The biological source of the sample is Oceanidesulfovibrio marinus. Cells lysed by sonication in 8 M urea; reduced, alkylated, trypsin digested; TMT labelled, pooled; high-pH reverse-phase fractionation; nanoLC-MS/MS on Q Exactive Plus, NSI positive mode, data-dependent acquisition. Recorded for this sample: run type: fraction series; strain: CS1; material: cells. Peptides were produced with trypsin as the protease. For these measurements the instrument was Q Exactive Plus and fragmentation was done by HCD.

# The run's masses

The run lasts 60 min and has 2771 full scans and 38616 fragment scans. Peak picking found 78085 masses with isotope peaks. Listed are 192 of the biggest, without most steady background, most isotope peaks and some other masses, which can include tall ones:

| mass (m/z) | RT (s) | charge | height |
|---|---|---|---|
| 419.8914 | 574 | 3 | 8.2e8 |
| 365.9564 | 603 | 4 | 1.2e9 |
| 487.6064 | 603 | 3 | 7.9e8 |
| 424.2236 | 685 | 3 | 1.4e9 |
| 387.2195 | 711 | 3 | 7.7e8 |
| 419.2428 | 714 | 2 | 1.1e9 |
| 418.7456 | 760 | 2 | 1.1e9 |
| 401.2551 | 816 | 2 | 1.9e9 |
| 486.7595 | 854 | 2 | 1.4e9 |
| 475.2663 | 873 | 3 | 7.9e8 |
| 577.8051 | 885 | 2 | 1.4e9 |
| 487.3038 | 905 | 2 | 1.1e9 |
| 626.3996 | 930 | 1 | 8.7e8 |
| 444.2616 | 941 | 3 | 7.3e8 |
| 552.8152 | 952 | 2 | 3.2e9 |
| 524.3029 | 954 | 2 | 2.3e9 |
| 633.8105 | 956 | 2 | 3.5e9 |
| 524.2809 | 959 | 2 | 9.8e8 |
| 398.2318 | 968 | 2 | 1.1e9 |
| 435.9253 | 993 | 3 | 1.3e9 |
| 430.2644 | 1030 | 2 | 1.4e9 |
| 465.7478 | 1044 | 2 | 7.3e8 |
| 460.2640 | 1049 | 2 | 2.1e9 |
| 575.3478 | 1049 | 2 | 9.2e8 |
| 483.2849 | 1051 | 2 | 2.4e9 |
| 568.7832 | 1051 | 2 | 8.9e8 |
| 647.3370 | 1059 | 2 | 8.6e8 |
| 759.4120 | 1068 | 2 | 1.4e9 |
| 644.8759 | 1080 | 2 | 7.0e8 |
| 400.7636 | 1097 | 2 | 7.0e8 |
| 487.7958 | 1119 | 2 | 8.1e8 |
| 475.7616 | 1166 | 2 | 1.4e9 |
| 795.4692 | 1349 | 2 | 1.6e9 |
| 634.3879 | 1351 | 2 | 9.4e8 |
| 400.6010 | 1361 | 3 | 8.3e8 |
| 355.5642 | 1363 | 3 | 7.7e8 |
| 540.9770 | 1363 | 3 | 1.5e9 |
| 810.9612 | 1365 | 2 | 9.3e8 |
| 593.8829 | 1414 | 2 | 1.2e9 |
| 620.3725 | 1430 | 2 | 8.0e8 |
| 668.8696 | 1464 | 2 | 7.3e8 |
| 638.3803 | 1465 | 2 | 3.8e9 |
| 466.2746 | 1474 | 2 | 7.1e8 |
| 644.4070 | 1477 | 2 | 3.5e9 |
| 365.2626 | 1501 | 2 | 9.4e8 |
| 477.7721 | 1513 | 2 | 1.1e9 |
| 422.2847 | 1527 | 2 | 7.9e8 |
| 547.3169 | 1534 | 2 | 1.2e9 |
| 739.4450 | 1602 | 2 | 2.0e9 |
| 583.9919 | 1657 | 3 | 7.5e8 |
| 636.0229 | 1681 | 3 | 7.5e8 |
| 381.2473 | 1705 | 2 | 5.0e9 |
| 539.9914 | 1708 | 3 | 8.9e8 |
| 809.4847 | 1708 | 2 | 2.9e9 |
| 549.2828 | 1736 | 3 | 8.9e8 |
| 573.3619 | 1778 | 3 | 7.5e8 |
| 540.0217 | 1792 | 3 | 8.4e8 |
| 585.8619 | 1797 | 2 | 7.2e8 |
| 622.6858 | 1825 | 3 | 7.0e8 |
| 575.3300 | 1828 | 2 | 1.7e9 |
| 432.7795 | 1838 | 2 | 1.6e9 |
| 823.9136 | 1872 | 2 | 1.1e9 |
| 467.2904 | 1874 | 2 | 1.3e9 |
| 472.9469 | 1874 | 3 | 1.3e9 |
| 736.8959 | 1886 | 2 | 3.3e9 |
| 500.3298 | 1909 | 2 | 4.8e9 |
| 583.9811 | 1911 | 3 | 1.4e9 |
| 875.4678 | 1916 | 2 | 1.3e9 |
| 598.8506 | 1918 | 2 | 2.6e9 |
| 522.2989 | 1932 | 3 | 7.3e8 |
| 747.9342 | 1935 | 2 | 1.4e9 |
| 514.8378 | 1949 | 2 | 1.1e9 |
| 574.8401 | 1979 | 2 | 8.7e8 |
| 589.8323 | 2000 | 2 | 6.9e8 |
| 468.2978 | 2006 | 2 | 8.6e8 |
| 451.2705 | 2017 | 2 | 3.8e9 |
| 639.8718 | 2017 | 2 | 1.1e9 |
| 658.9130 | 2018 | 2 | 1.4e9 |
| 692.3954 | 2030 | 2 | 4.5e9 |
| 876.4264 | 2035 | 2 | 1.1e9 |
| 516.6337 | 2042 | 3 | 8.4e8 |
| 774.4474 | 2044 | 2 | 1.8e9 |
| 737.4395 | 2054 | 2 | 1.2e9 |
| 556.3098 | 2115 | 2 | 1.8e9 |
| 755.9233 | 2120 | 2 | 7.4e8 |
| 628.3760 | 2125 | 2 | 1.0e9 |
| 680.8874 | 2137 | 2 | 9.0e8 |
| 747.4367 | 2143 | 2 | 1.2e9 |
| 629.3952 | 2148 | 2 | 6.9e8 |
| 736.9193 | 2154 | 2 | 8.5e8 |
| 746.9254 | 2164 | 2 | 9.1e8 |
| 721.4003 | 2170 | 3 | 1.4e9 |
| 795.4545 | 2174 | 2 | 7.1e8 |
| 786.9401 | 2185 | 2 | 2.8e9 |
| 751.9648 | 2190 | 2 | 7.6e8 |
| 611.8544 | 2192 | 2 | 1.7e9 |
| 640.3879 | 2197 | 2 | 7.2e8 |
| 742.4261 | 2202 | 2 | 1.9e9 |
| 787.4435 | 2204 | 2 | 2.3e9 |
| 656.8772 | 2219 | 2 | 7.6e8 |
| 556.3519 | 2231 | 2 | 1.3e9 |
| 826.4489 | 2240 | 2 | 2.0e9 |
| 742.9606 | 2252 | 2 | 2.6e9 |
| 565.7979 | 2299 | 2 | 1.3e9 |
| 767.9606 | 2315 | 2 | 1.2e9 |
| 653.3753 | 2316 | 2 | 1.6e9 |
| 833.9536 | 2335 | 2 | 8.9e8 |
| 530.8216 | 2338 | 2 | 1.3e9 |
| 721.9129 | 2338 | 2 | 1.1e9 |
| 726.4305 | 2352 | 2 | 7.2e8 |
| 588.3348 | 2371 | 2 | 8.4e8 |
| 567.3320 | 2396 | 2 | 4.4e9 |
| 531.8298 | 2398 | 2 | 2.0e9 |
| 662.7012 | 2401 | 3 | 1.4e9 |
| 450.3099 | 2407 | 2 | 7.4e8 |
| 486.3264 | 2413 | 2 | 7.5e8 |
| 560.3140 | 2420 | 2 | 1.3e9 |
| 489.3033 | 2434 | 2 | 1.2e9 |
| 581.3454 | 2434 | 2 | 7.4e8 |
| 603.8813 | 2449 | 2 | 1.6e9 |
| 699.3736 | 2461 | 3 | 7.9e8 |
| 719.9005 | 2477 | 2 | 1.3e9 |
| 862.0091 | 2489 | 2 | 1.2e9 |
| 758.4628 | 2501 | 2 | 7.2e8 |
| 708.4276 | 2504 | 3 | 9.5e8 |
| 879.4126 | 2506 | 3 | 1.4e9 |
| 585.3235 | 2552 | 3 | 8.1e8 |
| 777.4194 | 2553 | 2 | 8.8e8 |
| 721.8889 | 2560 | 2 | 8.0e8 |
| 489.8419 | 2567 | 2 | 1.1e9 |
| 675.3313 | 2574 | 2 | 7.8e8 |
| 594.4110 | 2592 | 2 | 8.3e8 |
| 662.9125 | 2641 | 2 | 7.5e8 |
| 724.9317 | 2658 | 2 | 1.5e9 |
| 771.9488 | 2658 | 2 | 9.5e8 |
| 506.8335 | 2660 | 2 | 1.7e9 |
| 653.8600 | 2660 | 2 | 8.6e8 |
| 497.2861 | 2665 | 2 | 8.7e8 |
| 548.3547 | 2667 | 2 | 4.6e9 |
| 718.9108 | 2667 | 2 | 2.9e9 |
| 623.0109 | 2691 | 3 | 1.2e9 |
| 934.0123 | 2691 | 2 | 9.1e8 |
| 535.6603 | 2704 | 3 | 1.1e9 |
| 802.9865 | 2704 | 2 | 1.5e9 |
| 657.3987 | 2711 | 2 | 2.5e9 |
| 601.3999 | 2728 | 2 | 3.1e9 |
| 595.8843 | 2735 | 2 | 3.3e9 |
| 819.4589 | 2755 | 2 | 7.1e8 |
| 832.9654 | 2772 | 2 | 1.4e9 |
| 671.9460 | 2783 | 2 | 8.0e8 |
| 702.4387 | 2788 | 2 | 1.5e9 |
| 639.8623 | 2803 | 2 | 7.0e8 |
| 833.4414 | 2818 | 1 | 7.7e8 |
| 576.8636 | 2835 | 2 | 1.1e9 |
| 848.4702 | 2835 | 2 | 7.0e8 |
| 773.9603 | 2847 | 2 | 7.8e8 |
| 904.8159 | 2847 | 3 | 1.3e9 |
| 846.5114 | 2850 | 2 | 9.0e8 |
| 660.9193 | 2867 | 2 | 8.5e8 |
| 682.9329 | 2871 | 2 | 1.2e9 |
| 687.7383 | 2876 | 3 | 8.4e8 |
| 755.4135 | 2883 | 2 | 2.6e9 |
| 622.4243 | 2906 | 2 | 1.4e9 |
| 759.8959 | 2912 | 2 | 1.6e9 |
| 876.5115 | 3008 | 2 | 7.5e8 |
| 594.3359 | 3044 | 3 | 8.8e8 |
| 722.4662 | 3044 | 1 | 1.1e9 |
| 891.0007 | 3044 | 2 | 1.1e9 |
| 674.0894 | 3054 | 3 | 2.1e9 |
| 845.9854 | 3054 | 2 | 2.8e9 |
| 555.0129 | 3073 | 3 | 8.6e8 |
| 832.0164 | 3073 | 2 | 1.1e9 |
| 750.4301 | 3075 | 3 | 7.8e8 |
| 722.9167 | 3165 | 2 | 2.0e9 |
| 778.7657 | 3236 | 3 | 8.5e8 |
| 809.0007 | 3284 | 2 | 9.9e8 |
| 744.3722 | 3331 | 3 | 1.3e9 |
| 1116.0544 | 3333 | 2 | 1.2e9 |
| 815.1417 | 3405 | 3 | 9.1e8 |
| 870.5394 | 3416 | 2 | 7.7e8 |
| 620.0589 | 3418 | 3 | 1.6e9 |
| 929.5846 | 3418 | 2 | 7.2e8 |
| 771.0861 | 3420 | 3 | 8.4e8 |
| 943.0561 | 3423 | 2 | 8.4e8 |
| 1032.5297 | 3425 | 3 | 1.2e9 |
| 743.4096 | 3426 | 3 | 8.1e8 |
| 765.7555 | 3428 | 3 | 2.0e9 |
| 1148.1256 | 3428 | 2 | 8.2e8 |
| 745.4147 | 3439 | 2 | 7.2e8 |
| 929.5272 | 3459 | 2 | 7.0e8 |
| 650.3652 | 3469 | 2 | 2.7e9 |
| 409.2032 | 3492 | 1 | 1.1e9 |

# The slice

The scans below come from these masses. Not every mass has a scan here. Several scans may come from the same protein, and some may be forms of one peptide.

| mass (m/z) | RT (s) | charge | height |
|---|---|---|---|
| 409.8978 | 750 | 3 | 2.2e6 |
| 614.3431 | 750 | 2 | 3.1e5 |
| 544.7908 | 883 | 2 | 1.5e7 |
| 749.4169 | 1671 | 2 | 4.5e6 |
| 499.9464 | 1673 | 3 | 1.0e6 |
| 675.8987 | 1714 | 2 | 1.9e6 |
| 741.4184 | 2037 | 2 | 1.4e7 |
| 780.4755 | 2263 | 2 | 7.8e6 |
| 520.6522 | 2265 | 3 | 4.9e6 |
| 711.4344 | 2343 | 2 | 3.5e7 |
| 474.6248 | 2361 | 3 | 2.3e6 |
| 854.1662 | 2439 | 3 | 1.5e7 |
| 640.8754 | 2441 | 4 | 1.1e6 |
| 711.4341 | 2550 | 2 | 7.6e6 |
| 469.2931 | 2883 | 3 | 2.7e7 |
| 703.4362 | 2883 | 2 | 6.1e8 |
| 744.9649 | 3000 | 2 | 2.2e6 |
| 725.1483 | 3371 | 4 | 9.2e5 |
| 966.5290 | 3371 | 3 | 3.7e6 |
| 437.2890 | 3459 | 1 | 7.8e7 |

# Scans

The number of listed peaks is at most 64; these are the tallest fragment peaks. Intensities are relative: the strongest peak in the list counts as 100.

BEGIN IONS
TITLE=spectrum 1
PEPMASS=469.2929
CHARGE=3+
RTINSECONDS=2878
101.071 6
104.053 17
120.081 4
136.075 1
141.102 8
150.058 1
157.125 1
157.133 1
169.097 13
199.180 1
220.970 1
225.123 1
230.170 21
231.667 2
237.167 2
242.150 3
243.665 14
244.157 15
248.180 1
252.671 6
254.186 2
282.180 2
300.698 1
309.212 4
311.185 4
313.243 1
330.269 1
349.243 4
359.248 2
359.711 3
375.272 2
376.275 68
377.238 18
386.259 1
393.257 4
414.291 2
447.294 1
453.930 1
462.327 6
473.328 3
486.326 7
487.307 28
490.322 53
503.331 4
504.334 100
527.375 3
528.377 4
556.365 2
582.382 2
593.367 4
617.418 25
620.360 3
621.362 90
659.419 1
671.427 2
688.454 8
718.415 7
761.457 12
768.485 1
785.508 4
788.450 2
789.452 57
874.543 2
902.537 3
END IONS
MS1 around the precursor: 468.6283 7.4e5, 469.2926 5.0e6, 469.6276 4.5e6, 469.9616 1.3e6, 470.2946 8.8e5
Ion assignments:
ion	m/z
y1 +K(tmt)	376.275
y2 +Q	504.334
y2++	252.671
y3 +I	617.418
y3++	309.212
y4 +A	688.454
y5 +P	785.508
y5++	393.257
b1 +(tmt)-F	377.238
b2 +I	490.322
b3 +M	621.362
b4 +P	718.415
b5 +A	789.452
b6 +I	902.537
y1-NH3	359.248
y2-H2O	486.326
y2-NH3	487.307
y2-NH3++	244.157
y3-NH3++	300.698
y4-NH3	671.427
y5-NH3	768.485
a1	349.243
a2	462.327
a3	593.367
a5	761.457
a6	874.543
internal-PA-CO	141.102
internal-PA	169.097
internal-IQ	242.150
internal-PAI	282.180
Imm-Q	101.071
Imm-M	104.053
Imm-F	120.081
cleaved tag	230.170
Match: (tmt)-FIMPAIQK(tmt)
Assignment confidence: 99%

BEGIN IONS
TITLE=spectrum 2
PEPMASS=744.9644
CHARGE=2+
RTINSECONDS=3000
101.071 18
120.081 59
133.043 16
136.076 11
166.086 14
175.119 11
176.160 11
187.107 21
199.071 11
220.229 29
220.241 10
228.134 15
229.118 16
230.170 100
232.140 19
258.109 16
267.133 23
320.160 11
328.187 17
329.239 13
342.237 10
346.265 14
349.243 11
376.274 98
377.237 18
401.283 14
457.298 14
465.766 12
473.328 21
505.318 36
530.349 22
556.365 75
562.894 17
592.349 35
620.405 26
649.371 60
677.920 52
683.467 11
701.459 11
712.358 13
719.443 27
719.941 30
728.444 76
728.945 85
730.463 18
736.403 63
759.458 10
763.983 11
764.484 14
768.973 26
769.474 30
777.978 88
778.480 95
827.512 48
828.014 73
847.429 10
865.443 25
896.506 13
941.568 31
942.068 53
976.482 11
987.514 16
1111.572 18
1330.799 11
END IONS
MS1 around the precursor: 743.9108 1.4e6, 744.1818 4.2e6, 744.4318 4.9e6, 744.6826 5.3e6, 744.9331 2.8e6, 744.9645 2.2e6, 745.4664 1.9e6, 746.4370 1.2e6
Ion assignments:
ion	m/z
y1 +K(tmt)	376.274
y2 +P	473.328
y3 +G	530.349
y5 +SL	730.463
b1 +(tmt)-V	329.239
b4 +W(diox)LV	759.458
b6-H2O	941.568
cleaved tag	230.170
Match: (tmt)-VW(diox)LVSLGPK(tmt)
Assignment confidence: 40%

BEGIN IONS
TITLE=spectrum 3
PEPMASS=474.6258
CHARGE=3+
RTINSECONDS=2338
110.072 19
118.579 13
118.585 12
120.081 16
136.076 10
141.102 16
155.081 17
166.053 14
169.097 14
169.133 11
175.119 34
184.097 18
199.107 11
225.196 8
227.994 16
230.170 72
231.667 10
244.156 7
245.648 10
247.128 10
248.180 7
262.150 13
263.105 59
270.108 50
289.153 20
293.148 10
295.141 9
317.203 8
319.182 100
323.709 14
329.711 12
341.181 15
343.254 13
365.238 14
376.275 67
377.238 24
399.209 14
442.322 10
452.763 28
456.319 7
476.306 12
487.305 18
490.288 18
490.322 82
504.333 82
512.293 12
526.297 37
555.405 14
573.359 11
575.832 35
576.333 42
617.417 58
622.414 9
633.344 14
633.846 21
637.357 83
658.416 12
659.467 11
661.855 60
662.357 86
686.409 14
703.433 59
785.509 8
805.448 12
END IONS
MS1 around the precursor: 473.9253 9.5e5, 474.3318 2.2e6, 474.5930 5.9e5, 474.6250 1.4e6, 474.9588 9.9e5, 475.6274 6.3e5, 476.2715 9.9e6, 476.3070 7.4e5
Compared with scan 1, the neutral mass is about 16.00 Da heavier. Shared peaks include scan 1's b1, b2, y1, y2, y3 and y5. Shifted by that mass: scan 1's b3 to 637.357, b5 to 805.448.
Ion assignments:
ion	m/z
y1 +K(tmt)	376.275
y2 +Q	504.333
y3 +I	617.417
y5 +PA	785.509
b1 +(tmt)-F	377.238
b2 +I	490.322
b3 +M(ox)	637.357
b5 +PA	805.448
y2-NH3	487.305
y2-NH3++	244.156
b3-CH4SO	573.359
Imm-F	120.081
cleaved tag	230.170
Match: (tmt)-FIM(ox)PAIQK(tmt)
Assignment confidence: 99%

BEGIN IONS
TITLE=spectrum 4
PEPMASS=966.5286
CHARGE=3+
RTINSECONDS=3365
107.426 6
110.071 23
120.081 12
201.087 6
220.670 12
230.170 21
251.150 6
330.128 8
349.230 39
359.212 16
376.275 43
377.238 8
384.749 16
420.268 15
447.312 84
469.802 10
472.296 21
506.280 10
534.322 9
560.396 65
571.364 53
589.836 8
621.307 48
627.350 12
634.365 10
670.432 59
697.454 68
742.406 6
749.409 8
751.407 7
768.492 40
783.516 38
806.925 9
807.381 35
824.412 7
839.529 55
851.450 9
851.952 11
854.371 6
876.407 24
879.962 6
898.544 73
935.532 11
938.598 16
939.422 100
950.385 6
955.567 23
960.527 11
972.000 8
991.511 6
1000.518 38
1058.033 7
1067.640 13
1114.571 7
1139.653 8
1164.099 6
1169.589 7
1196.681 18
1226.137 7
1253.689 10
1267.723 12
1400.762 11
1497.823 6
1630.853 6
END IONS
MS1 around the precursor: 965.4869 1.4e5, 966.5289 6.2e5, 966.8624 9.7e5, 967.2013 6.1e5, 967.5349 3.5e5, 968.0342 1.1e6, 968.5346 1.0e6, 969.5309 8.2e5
Ion assignments:
ion	m/z
y1 +K(tmt)	376.275
y2 +A	447.312
y3 +L	560.396
y4 +H	697.454
y4++	349.230
y5 +A	768.492
y5++	384.749
y6 +A	839.529
y6++	420.268
y7 +V	938.598
y7++	469.802
y8 +E	1067.640
y8++	534.322
y10 +AE	1267.723
y10++	634.365
y12++ +TE	749.409
y14++ +GF	851.450
y15++ +G	879.962
y17++ +PS	972.000
y18++ +G	1000.518
y19++ +D	1058.033
y20++ +L	1114.571
y21++ +V	1164.099
b1 +(tmt)-E	359.212
b2 +L	472.296
b3 +V	571.364
b4 +V	670.432
b5 +L	783.516
b6 +D	898.544
b7 +G	955.567
b9 +PS	1139.653
b10 +G	1196.681
b11 +G	1253.689
b12 +F	1400.762
b14 +TE	1630.853
b21++	1169.589
b22++ +L	1226.137
y9-H2O++	589.836
y18-H2O++	991.511
parent-H2O+++	960.527
internal-EA	201.087
internal-HL	251.150
internal-EAE	330.128
Imm-H	110.071
Imm-F	120.081
cleaved tag	230.170
y14++ iso1	851.952
Match: (tmt)-ELVVLDGPSGGFTEAEEVAAHLAK(tmt)
Assignment confidence: 99%

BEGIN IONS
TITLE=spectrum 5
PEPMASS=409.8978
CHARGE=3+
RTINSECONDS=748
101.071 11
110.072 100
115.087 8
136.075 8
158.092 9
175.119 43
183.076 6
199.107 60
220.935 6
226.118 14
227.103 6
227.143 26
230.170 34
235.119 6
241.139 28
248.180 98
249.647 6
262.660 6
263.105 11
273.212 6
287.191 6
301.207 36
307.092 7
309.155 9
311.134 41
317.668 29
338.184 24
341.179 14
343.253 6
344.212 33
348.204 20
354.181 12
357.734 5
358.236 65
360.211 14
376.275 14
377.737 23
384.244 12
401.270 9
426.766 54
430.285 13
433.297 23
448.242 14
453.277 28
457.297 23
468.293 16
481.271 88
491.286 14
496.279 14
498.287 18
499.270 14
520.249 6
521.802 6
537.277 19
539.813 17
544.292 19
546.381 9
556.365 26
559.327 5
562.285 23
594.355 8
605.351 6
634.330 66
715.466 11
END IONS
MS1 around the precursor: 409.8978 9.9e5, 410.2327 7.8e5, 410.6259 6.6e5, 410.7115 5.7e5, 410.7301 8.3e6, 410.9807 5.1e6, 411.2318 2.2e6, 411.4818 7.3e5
Ion assignments:
ion	m/z
y1 +R	175.119
y4 +QYA	537.277
y5 +P	634.330
y5++	317.668
b1 +(tmt)-N	344.212
b2 +H	481.271
b2++	241.139
b3 +L	594.355
y1-NH3	158.092
y4-NH3	520.249
y5-NH3++	309.155
a2	453.277
internal-HLP	348.204
Imm-Q	101.071
Imm-H	110.072
Imm-Y	136.075
cleaved tag	230.170
Match: (tmt)-NHLPQYAR
Assignment confidence: 95%

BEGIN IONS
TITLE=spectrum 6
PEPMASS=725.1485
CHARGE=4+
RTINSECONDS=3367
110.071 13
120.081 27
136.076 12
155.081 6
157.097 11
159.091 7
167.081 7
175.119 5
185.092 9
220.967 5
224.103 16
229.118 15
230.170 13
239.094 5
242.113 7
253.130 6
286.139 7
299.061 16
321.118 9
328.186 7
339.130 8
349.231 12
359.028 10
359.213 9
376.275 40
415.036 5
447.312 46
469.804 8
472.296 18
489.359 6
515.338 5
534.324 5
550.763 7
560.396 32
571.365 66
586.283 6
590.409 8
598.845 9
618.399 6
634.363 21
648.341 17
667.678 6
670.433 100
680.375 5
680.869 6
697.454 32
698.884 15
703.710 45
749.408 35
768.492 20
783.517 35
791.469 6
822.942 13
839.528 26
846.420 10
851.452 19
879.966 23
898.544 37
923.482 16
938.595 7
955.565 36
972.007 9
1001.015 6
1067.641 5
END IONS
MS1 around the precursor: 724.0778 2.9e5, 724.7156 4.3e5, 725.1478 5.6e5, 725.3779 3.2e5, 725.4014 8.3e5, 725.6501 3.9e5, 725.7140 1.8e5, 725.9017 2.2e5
Same neutral mass as scan 4, in a different charge state and at about the same time. The peaks in common include that scan's y7++, y8, y8++, y10++, y12++, y14++, y15++ and y17++.
Ion assignments:
ion	m/z
y1 +K(tmt)	376.275
y2 +A	447.312
y3 +L	560.396
y4 +H	697.454
y4++	349.231
y5 +A	768.492
y6 +A	839.528
y7 +V	938.595
y7++	469.804
y8 +E	1067.641
y8++	534.324
y9++ +E	598.845
y10++ +A	634.363
y11++ +E	698.884
y12++ +T	749.408
y13++ +F	822.942
y14++ +G	851.452
y15++ +G	879.966
y16++ +S	923.482
y17++ +P	972.007
y17+++	648.341
b1 +(tmt)-E	359.213
b2 +L	472.296
b3 +V	571.365
b4 +V	670.433
b5 +L	783.517
b6 +D	898.544
b7 +G	955.565
internal-GP	155.081
internal-PS-CO	157.097
internal-PS-H2O	167.081
internal-PS	185.092
internal-GPS-H2O	224.103
internal-LD	229.118
internal-GPS	242.113
internal-LDG	286.139
internal-VLD	328.186
Imm-H	110.071
Imm-F	120.081
cleaved tag	230.170
Match: (tmt)-ELVVLDGPSGGFTEAEEVAAHLAK(tmt)
Assignment confidence: 99%

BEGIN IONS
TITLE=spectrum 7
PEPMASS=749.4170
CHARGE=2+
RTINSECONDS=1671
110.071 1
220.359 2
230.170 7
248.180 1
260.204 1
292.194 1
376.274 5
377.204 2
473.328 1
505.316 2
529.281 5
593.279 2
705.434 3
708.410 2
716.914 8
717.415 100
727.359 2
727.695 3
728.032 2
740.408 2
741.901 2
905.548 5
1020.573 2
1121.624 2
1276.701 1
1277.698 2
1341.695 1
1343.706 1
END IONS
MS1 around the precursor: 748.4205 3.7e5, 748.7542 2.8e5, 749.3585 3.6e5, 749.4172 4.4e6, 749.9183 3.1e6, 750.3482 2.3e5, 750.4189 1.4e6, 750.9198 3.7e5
Ion assignments:
ion	m/z
y1 +K(tmt)	376.274
y2 +E	505.316
y4 +SI	705.434
y6 +SI	905.548
y7 +D	1020.573
y8 +T	1121.624
b1 +(tmt)-M(ox)	377.204
b3 +TD	593.279
b3-CH4SO	529.281
parent-CH4SO++	717.415
parent-H2O++	740.408
cleaved tag	230.170
Match: (tmt)-M(ox)TDSISIEK(tmt)
Assignment confidence: 90%

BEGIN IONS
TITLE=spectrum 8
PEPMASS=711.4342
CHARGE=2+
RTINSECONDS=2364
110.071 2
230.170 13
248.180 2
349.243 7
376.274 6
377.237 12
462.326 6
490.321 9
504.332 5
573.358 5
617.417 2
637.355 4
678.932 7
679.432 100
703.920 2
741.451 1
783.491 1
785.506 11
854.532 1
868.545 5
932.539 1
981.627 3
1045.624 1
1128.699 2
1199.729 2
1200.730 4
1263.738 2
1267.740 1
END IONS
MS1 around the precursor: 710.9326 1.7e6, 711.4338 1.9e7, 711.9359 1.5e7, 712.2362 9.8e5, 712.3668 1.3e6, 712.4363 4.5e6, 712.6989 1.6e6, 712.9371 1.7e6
Same neutral mass as scan 3, in a different charge state and at about the same time. Shared peaks include that scan's b1, b2, b3, y1, y2, y3 and y5.
Ion assignments:
ion	m/z
y1 +K(tmt)	376.274
y2 +Q	504.332
y3 +I	617.417
y5 +PA	785.506
y6 +M(ox)	932.539
y7 +I	1045.624
b1 +(tmt)-F	377.237
b2 +I	490.321
b3 +M(ox)	637.355
y6-CH4SO	868.545
y7-CH4SO	981.627
b3-CH4SO	573.358
b5-CH4SO	741.451
b6-CH4SO	854.532
a1	349.243
a2	462.326
parent-CH4SO++	679.432
cleaved tag	230.170
Match: (tmt)-FIM(ox)PAIQK(tmt)
Assignment confidence: 99%

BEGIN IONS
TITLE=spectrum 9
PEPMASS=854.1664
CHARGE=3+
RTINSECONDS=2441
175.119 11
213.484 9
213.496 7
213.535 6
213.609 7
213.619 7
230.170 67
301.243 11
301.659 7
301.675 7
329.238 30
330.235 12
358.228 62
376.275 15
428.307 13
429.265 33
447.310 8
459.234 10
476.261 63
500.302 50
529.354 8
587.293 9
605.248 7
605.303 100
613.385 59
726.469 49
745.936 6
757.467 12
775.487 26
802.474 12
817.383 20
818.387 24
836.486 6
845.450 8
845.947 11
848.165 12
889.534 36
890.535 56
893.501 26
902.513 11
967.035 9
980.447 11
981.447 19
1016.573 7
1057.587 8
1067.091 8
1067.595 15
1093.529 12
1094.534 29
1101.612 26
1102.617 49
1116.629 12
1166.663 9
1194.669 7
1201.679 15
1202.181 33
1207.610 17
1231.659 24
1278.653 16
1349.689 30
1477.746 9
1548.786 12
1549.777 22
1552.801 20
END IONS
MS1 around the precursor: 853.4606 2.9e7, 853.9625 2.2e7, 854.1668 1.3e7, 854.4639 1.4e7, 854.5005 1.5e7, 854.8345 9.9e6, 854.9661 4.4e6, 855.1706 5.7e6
Ion assignments:
ion	m/z
y1 +K(tmt)	376.275
y2 +A	447.310
y6	775.487
y10++	745.936
y11++ +L	802.474
y13++ +AE	902.513
y14++ +E	967.035
y15++ +V	1016.573
y16++ +T	1067.091
y17++ +V	1116.629
b1 +(tmt)-V	329.238
b2 +V	428.307
b3 +T	529.354
b5 +VE	757.467
b12++	893.501
b16++	1057.587
b9-H2O	1166.663
a1	301.243
parent-H2O+++	848.165
cleaved tag	230.170
y16++ iso1	1067.595
Match: (tmt)-VVTVEAELNK(tmt)EDGSLAAK(tmt)
Assignment confidence: 99%
Likely interfering peptide: (tmt)-QAAILYPDEPFGR [z=2] - y1 175.119, b2 429.265, y4 476.261, b3 500.302, y5 605.303, b4 613.385, b5 726.469, y7 817.383, b6 889.534, y8 980.447, y9 1093.529, b8 1101.612

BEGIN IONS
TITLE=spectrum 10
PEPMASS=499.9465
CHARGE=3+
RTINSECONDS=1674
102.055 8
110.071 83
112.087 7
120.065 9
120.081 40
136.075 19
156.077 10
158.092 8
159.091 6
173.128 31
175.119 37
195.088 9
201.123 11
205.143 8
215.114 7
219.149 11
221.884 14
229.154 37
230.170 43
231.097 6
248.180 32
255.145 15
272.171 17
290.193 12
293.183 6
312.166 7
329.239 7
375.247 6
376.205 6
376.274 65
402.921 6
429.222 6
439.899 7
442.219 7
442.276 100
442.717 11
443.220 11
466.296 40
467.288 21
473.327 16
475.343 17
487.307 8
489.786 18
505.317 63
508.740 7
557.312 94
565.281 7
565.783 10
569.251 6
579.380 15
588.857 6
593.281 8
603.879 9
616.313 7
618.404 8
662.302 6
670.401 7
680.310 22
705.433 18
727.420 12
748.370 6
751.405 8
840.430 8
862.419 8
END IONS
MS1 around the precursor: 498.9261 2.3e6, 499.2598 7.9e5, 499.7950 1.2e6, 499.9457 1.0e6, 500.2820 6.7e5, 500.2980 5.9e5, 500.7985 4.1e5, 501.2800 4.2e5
Same neutral mass as scan 7, at another charge and at about the same time. The peaks in common include that scan's b3, y1, y2 and y4.
Ion assignments:
ion	m/z
y1 +K(tmt)	376.274
y2 +E	505.317
y3 +I	618.404
y4 +S	705.433
b3 +(tmt)-M(ox)TD	593.281
b4 +S	680.310
y2-H2O	487.307
b4-CH4SO	616.313
b4-H2O	662.302
b6-H2O	862.419
a3	565.281
Imm-E	102.055
cleaved tag	230.170
Match: (tmt)-M(ox)TDSISIEK(tmt)
Assignment confidence: 99%

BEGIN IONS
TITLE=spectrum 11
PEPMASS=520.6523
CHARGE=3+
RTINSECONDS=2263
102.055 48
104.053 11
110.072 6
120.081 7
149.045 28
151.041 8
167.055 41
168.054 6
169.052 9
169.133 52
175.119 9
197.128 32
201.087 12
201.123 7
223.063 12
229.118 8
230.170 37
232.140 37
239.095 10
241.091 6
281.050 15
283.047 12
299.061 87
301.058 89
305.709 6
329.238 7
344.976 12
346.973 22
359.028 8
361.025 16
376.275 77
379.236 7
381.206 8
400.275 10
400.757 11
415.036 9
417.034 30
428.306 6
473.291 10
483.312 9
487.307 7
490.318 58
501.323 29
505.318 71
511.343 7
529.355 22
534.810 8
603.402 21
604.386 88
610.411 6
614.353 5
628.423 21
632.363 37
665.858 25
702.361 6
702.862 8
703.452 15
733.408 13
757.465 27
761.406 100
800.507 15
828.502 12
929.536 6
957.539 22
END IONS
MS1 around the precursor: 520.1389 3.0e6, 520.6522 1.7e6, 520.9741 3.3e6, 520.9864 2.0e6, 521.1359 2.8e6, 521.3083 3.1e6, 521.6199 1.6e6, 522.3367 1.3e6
Compared with scan 9, this peptide measures about 1000.54 Da lighter. Recurring here: that scan's b1, b2, b3, b5 and y1.
Ion assignments:
ion	m/z
y1 +K(tmt)	376.275
y2 +N	490.318
y3 +L	603.402
b1 +(tmt)-V	329.238
b2 +V	428.306
b3 +T	529.355
b4 +V	628.423
b5 +E	757.465
b6 +A	828.502
b7 +E	957.539
y2-NH3	473.291
b3-H2O	511.343
b4-H2O	610.411
Imm-E	102.055
cleaved tag	230.170
Match: (tmt)-VVTVEAELNK(tmt)
Assignment confidence: 99%
Likely interfering peptide: (tmt)-GITMEPVVEK(tmt) [z=3] - b2 400.275, b3 501.323, y2 505.318, y3 604.386, b4 632.363, y4 703.452, b5 761.406, y5 800.507

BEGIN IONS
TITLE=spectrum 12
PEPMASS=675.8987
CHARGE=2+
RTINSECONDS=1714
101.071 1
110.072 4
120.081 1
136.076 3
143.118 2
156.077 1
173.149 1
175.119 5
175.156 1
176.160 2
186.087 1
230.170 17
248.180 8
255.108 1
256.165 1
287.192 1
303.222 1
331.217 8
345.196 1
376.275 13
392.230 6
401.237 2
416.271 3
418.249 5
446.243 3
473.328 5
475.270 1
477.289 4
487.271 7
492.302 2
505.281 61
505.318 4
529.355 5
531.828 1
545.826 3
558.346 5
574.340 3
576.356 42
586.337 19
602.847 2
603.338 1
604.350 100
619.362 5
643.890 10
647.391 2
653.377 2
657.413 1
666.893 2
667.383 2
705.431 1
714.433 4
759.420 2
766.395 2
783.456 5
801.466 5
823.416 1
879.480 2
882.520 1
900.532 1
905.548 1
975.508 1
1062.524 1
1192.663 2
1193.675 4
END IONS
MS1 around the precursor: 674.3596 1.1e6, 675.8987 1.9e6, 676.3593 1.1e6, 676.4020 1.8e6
Relative to scan 10, this peptide measures about 147.03 Da lighter. The peaks in common include that scan's y1, y2 and y4. Shifted by that mass: scan 10's b3 to 446.243 (b2 here).
Ion assignments:
ion	m/z
y1 +K(tmt)	376.275
y2 +E	505.318
y4 +SI	705.431
y6 +SI	905.548
b1 +(tmt)-T	331.217
b2 +D	446.243
b7	975.508
a1	303.222
a2	418.249
a3	505.281
parent-H2O++	666.893
parent-NH3++	667.383
internal-SISI	401.237
cleaved tag	230.170
Match: (tmt)-TDSISIEK(tmt)
Assignment confidence: 98%

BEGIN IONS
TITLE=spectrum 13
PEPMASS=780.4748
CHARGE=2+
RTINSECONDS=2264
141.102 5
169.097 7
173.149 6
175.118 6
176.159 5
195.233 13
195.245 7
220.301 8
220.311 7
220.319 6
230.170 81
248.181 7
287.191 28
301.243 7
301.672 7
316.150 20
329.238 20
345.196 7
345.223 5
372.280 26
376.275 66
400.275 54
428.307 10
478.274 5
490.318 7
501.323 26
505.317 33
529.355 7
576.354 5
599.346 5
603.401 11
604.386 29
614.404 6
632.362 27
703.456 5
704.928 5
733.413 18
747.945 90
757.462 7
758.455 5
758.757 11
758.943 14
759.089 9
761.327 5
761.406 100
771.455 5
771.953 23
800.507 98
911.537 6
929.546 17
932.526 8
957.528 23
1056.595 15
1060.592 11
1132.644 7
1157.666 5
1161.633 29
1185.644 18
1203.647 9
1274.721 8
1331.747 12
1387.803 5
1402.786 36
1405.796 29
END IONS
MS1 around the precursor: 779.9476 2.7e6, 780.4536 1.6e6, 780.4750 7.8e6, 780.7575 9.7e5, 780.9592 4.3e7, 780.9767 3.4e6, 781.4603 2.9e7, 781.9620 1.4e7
Same neutral mass as scan 11, at another charge and at about the same time. Shared peaks include that scan's b1, b2, b3, b5, y1, y2 and y3.
Ion assignments:
ion	m/z
y1 +K(tmt)	376.275
y2 +N	490.318
y3 +L	603.401
y6 +EAE	932.526
y8 +TV	1132.644
b1 +(tmt)-V	329.238
b2 +V	428.307
b3 +T	529.355
b5 +VE	757.462
a1	301.243
parent-NH3++	771.953
cleaved tag	230.170
Match: (tmt)-VVTVEAELNK(tmt)
Assignment confidence: 99%
Likely interfering peptide: (tmt)-GITMEPVVEK(tmt) [z=2] - b2 400.275, b3 501.323, y2 505.317, y3 604.386, b4 632.362, y4 703.456, b5 761.406, y5 800.507, y6 929.546, b7 957.528, b8 1056.595, y7 1060.592, y8 1161.633, b9 1185.644, y9 1274.721

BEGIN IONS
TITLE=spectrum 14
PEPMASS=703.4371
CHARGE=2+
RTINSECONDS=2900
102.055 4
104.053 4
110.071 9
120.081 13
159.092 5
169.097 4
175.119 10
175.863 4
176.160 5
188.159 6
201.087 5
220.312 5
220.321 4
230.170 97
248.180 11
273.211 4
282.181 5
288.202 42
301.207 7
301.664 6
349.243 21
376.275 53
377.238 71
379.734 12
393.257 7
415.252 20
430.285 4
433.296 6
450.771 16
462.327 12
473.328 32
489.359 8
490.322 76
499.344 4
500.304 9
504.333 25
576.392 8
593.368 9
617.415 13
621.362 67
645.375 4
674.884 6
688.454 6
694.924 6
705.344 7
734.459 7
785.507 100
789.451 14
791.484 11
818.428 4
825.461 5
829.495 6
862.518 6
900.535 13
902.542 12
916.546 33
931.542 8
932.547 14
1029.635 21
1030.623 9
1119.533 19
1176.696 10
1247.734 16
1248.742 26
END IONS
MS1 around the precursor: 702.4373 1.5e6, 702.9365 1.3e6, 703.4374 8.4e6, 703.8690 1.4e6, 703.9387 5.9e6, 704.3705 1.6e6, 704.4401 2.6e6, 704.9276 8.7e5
The same neutral mass as scan 1, in a different charge state and at about the same time. Shared peaks include scan 1's b5, b6, y1, y2, y3, y4, y5 and y5++.
Ion assignments:
ion	m/z
y1 +K(tmt)	376.275
y2 +Q	504.333
y3 +I	617.415
y4 +A	688.454
y5 +P	785.507
y5++	393.257
y6 +M	916.546
y7 +I	1029.635
b1 +(tmt)-F	377.238
b2 +I	490.322
b3 +M	621.362
b5 +PA	789.451
b6 +I	902.542
a1	349.243
a2	462.327
a3	593.368
parent-NH3++	694.924
internal-PA	169.097
internal-PAI	282.181
Imm-M	104.053
Imm-F	120.081
cleaved tag	230.170
Match: (tmt)-FIMPAIQK(tmt)
Assignment confidence: 99%

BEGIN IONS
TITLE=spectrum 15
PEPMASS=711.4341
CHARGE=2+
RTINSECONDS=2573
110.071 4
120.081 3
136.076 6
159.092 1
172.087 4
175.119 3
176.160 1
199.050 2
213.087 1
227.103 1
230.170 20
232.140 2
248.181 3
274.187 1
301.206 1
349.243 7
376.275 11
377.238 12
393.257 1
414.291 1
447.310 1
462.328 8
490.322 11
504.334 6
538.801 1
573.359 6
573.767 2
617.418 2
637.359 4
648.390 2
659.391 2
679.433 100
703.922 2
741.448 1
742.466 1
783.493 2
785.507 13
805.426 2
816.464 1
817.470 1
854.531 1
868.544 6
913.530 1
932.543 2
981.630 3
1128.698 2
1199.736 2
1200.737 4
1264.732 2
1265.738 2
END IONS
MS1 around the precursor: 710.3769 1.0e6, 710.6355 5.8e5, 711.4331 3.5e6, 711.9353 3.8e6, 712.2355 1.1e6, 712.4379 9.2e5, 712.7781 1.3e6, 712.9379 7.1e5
The same precursor as scan 8, but 3 min later. The peaks in common include that scan's b1, b2, b3, y1, y2, y3, y5 and y6.
Ion assignments:
ion	m/z
y1 +K(tmt)	376.275
y2 +Q	504.334
y3 +I	617.418
y5 +PA	785.507
y5++	393.257
y6 +M(ox)	932.543
b1 +(tmt)-F	377.238
b2 +I	490.322
b3 +M(ox)	637.359
y6-CH4SO	868.544
y7-CH4SO	981.630
b3-CH4SO	573.359
b5-CH4SO	741.448
b6-CH4SO	854.531
a1	349.243
a2	462.328
parent-CH4SO++	679.433
Imm-F	120.081
cleaved tag	230.170
Match: (tmt)-FIM(ox)PAIQK(tmt)
Assignment confidence: 99%

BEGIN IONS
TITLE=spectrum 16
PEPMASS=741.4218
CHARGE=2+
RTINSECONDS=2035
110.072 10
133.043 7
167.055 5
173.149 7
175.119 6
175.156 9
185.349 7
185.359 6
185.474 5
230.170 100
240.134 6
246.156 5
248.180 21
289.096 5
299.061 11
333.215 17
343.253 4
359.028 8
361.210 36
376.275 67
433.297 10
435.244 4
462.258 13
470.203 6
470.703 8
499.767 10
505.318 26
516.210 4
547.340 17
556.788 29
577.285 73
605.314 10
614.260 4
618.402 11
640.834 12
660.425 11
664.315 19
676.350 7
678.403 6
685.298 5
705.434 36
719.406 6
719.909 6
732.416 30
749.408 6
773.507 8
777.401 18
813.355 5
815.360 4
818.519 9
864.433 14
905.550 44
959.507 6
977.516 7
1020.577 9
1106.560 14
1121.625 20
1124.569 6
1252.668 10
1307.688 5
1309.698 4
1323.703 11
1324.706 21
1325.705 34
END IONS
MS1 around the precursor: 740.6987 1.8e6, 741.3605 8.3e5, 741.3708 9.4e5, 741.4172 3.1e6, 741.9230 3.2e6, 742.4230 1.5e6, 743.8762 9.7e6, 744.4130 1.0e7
Relative to scan 10, the neutral mass is about 15.99 Da lighter. Shared peaks include scan 10's y1, y2, y3 and y4. Moved by the same mass: that scan's b3 to 577.285, b4 to 664.315.
Ion assignments:
ion	m/z
y1 +K(tmt)	376.275
y2 +E	505.318
y3 +I	618.402
y4 +S	705.434
y5 +I	818.519
y6 +S	905.550
y7 +D	1020.577
y8 +T	1121.625
b1 +(tmt)-M	361.210
b2 +T	462.258
b3 +D	577.285
b4 +S	664.315
b5 +I	777.401
b6 +S	864.433
b7 +I	977.516
b8 +E	1106.560
b7-H2O	959.507
a1	333.215
a5	749.408
parent-H2O++	732.416
cleaved tag	230.170
Match: (tmt)-MTDSISIEK(tmt)
Assignment confidence: 99%

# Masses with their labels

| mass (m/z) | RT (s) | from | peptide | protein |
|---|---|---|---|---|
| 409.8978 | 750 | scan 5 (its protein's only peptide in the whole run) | (tmt)-NHLPQYAR | Glycosyltransferase family 4 protein (A0ABX6NAK5) (rests on one peptide) |
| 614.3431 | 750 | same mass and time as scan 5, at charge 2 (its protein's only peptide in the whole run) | (tmt)-NHLPQYAR | Glycosyltransferase family 4 protein (A0ABX6NAK5) (rests on one peptide) |
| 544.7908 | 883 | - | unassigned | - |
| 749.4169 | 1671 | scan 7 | (tmt)-M(ox)TDSISIEK(tmt) | gyrA |
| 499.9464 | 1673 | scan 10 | (tmt)-M(ox)TDSISIEK(tmt) | gyrA |
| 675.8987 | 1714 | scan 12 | (tmt)-TDSISIEK(tmt) | gyrA |
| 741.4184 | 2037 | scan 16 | (tmt)-MTDSISIEK(tmt) | gyrA |
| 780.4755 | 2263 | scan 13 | (tmt)-VVTVEAELNK(tmt) | PaaI family thioesterase (A0ABX6NH14) |
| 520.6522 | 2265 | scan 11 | (tmt)-VVTVEAELNK(tmt) | PaaI family thioesterase (A0ABX6NH14) |
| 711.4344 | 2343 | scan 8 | (tmt)-FIM(ox)PAIQK(tmt) | Electron transfer flavoprotein subunit beta (A0A6P1ZL71) |
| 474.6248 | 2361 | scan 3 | (tmt)-FIM(ox)PAIQK(tmt) | Electron transfer flavoprotein subunit beta (A0A6P1ZL71) |
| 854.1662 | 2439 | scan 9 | (tmt)-VVTVEAELNK(tmt)EDGSLAAK(tmt) | PaaI family thioesterase (A0ABX6NH14) |
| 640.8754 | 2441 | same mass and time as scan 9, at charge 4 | (tmt)-VVTVEAELNK(tmt)EDGSLAAK(tmt) | PaaI family thioesterase (A0ABX6NH14) |
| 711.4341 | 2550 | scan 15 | (tmt)-FIM(ox)PAIQK(tmt) | Electron transfer flavoprotein subunit beta (A0A6P1ZL71) |
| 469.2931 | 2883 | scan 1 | (tmt)-FIMPAIQK(tmt) | Electron transfer flavoprotein subunit beta (A0A6P1ZL71) |
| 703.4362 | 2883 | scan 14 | (tmt)-FIMPAIQK(tmt) | Electron transfer flavoprotein subunit beta (A0A6P1ZL71) |
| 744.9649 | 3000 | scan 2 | (tmt)-VW(diox)LVSLGPK(tmt) (only a guess) | Electron transfer flavoprotein subunit beta (A0A6P1ZL71), if the peptide is right |
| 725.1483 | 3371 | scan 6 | (tmt)-ELVVLDGPSGGFTEAEEVAAHLAK(tmt) | Electron transfer flavoprotein subunit beta (A0A6P1ZL71) |
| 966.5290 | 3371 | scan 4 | (tmt)-ELVVLDGPSGGFTEAEEVAAHLAK(tmt) | Electron transfer flavoprotein subunit beta (A0A6P1ZL71) |
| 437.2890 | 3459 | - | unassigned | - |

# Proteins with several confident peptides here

- Scans 1, 3, 4, 6, 8, 14 and 15: 2 peptides of Electron transfer flavoprotein subunit beta (DQK91_00990, A0A6P1ZL71). These scans cover residues 88-111 and 214-221 of its 267 residues. Scan 2 may belong here too.
- Scans 7, 10, 12 and 16: 2 peptides of DNA gyrase subunit A (gyrA, A0ABX6NHL1). These scans cover residues 1-9 of its 806 residues.
- Scans 9, 11 and 13: 2 peptides of PaaI family thioesterase (E8L03_13735, A0ABX6NH14). These scans cover residues 111-128 of its 139 residues.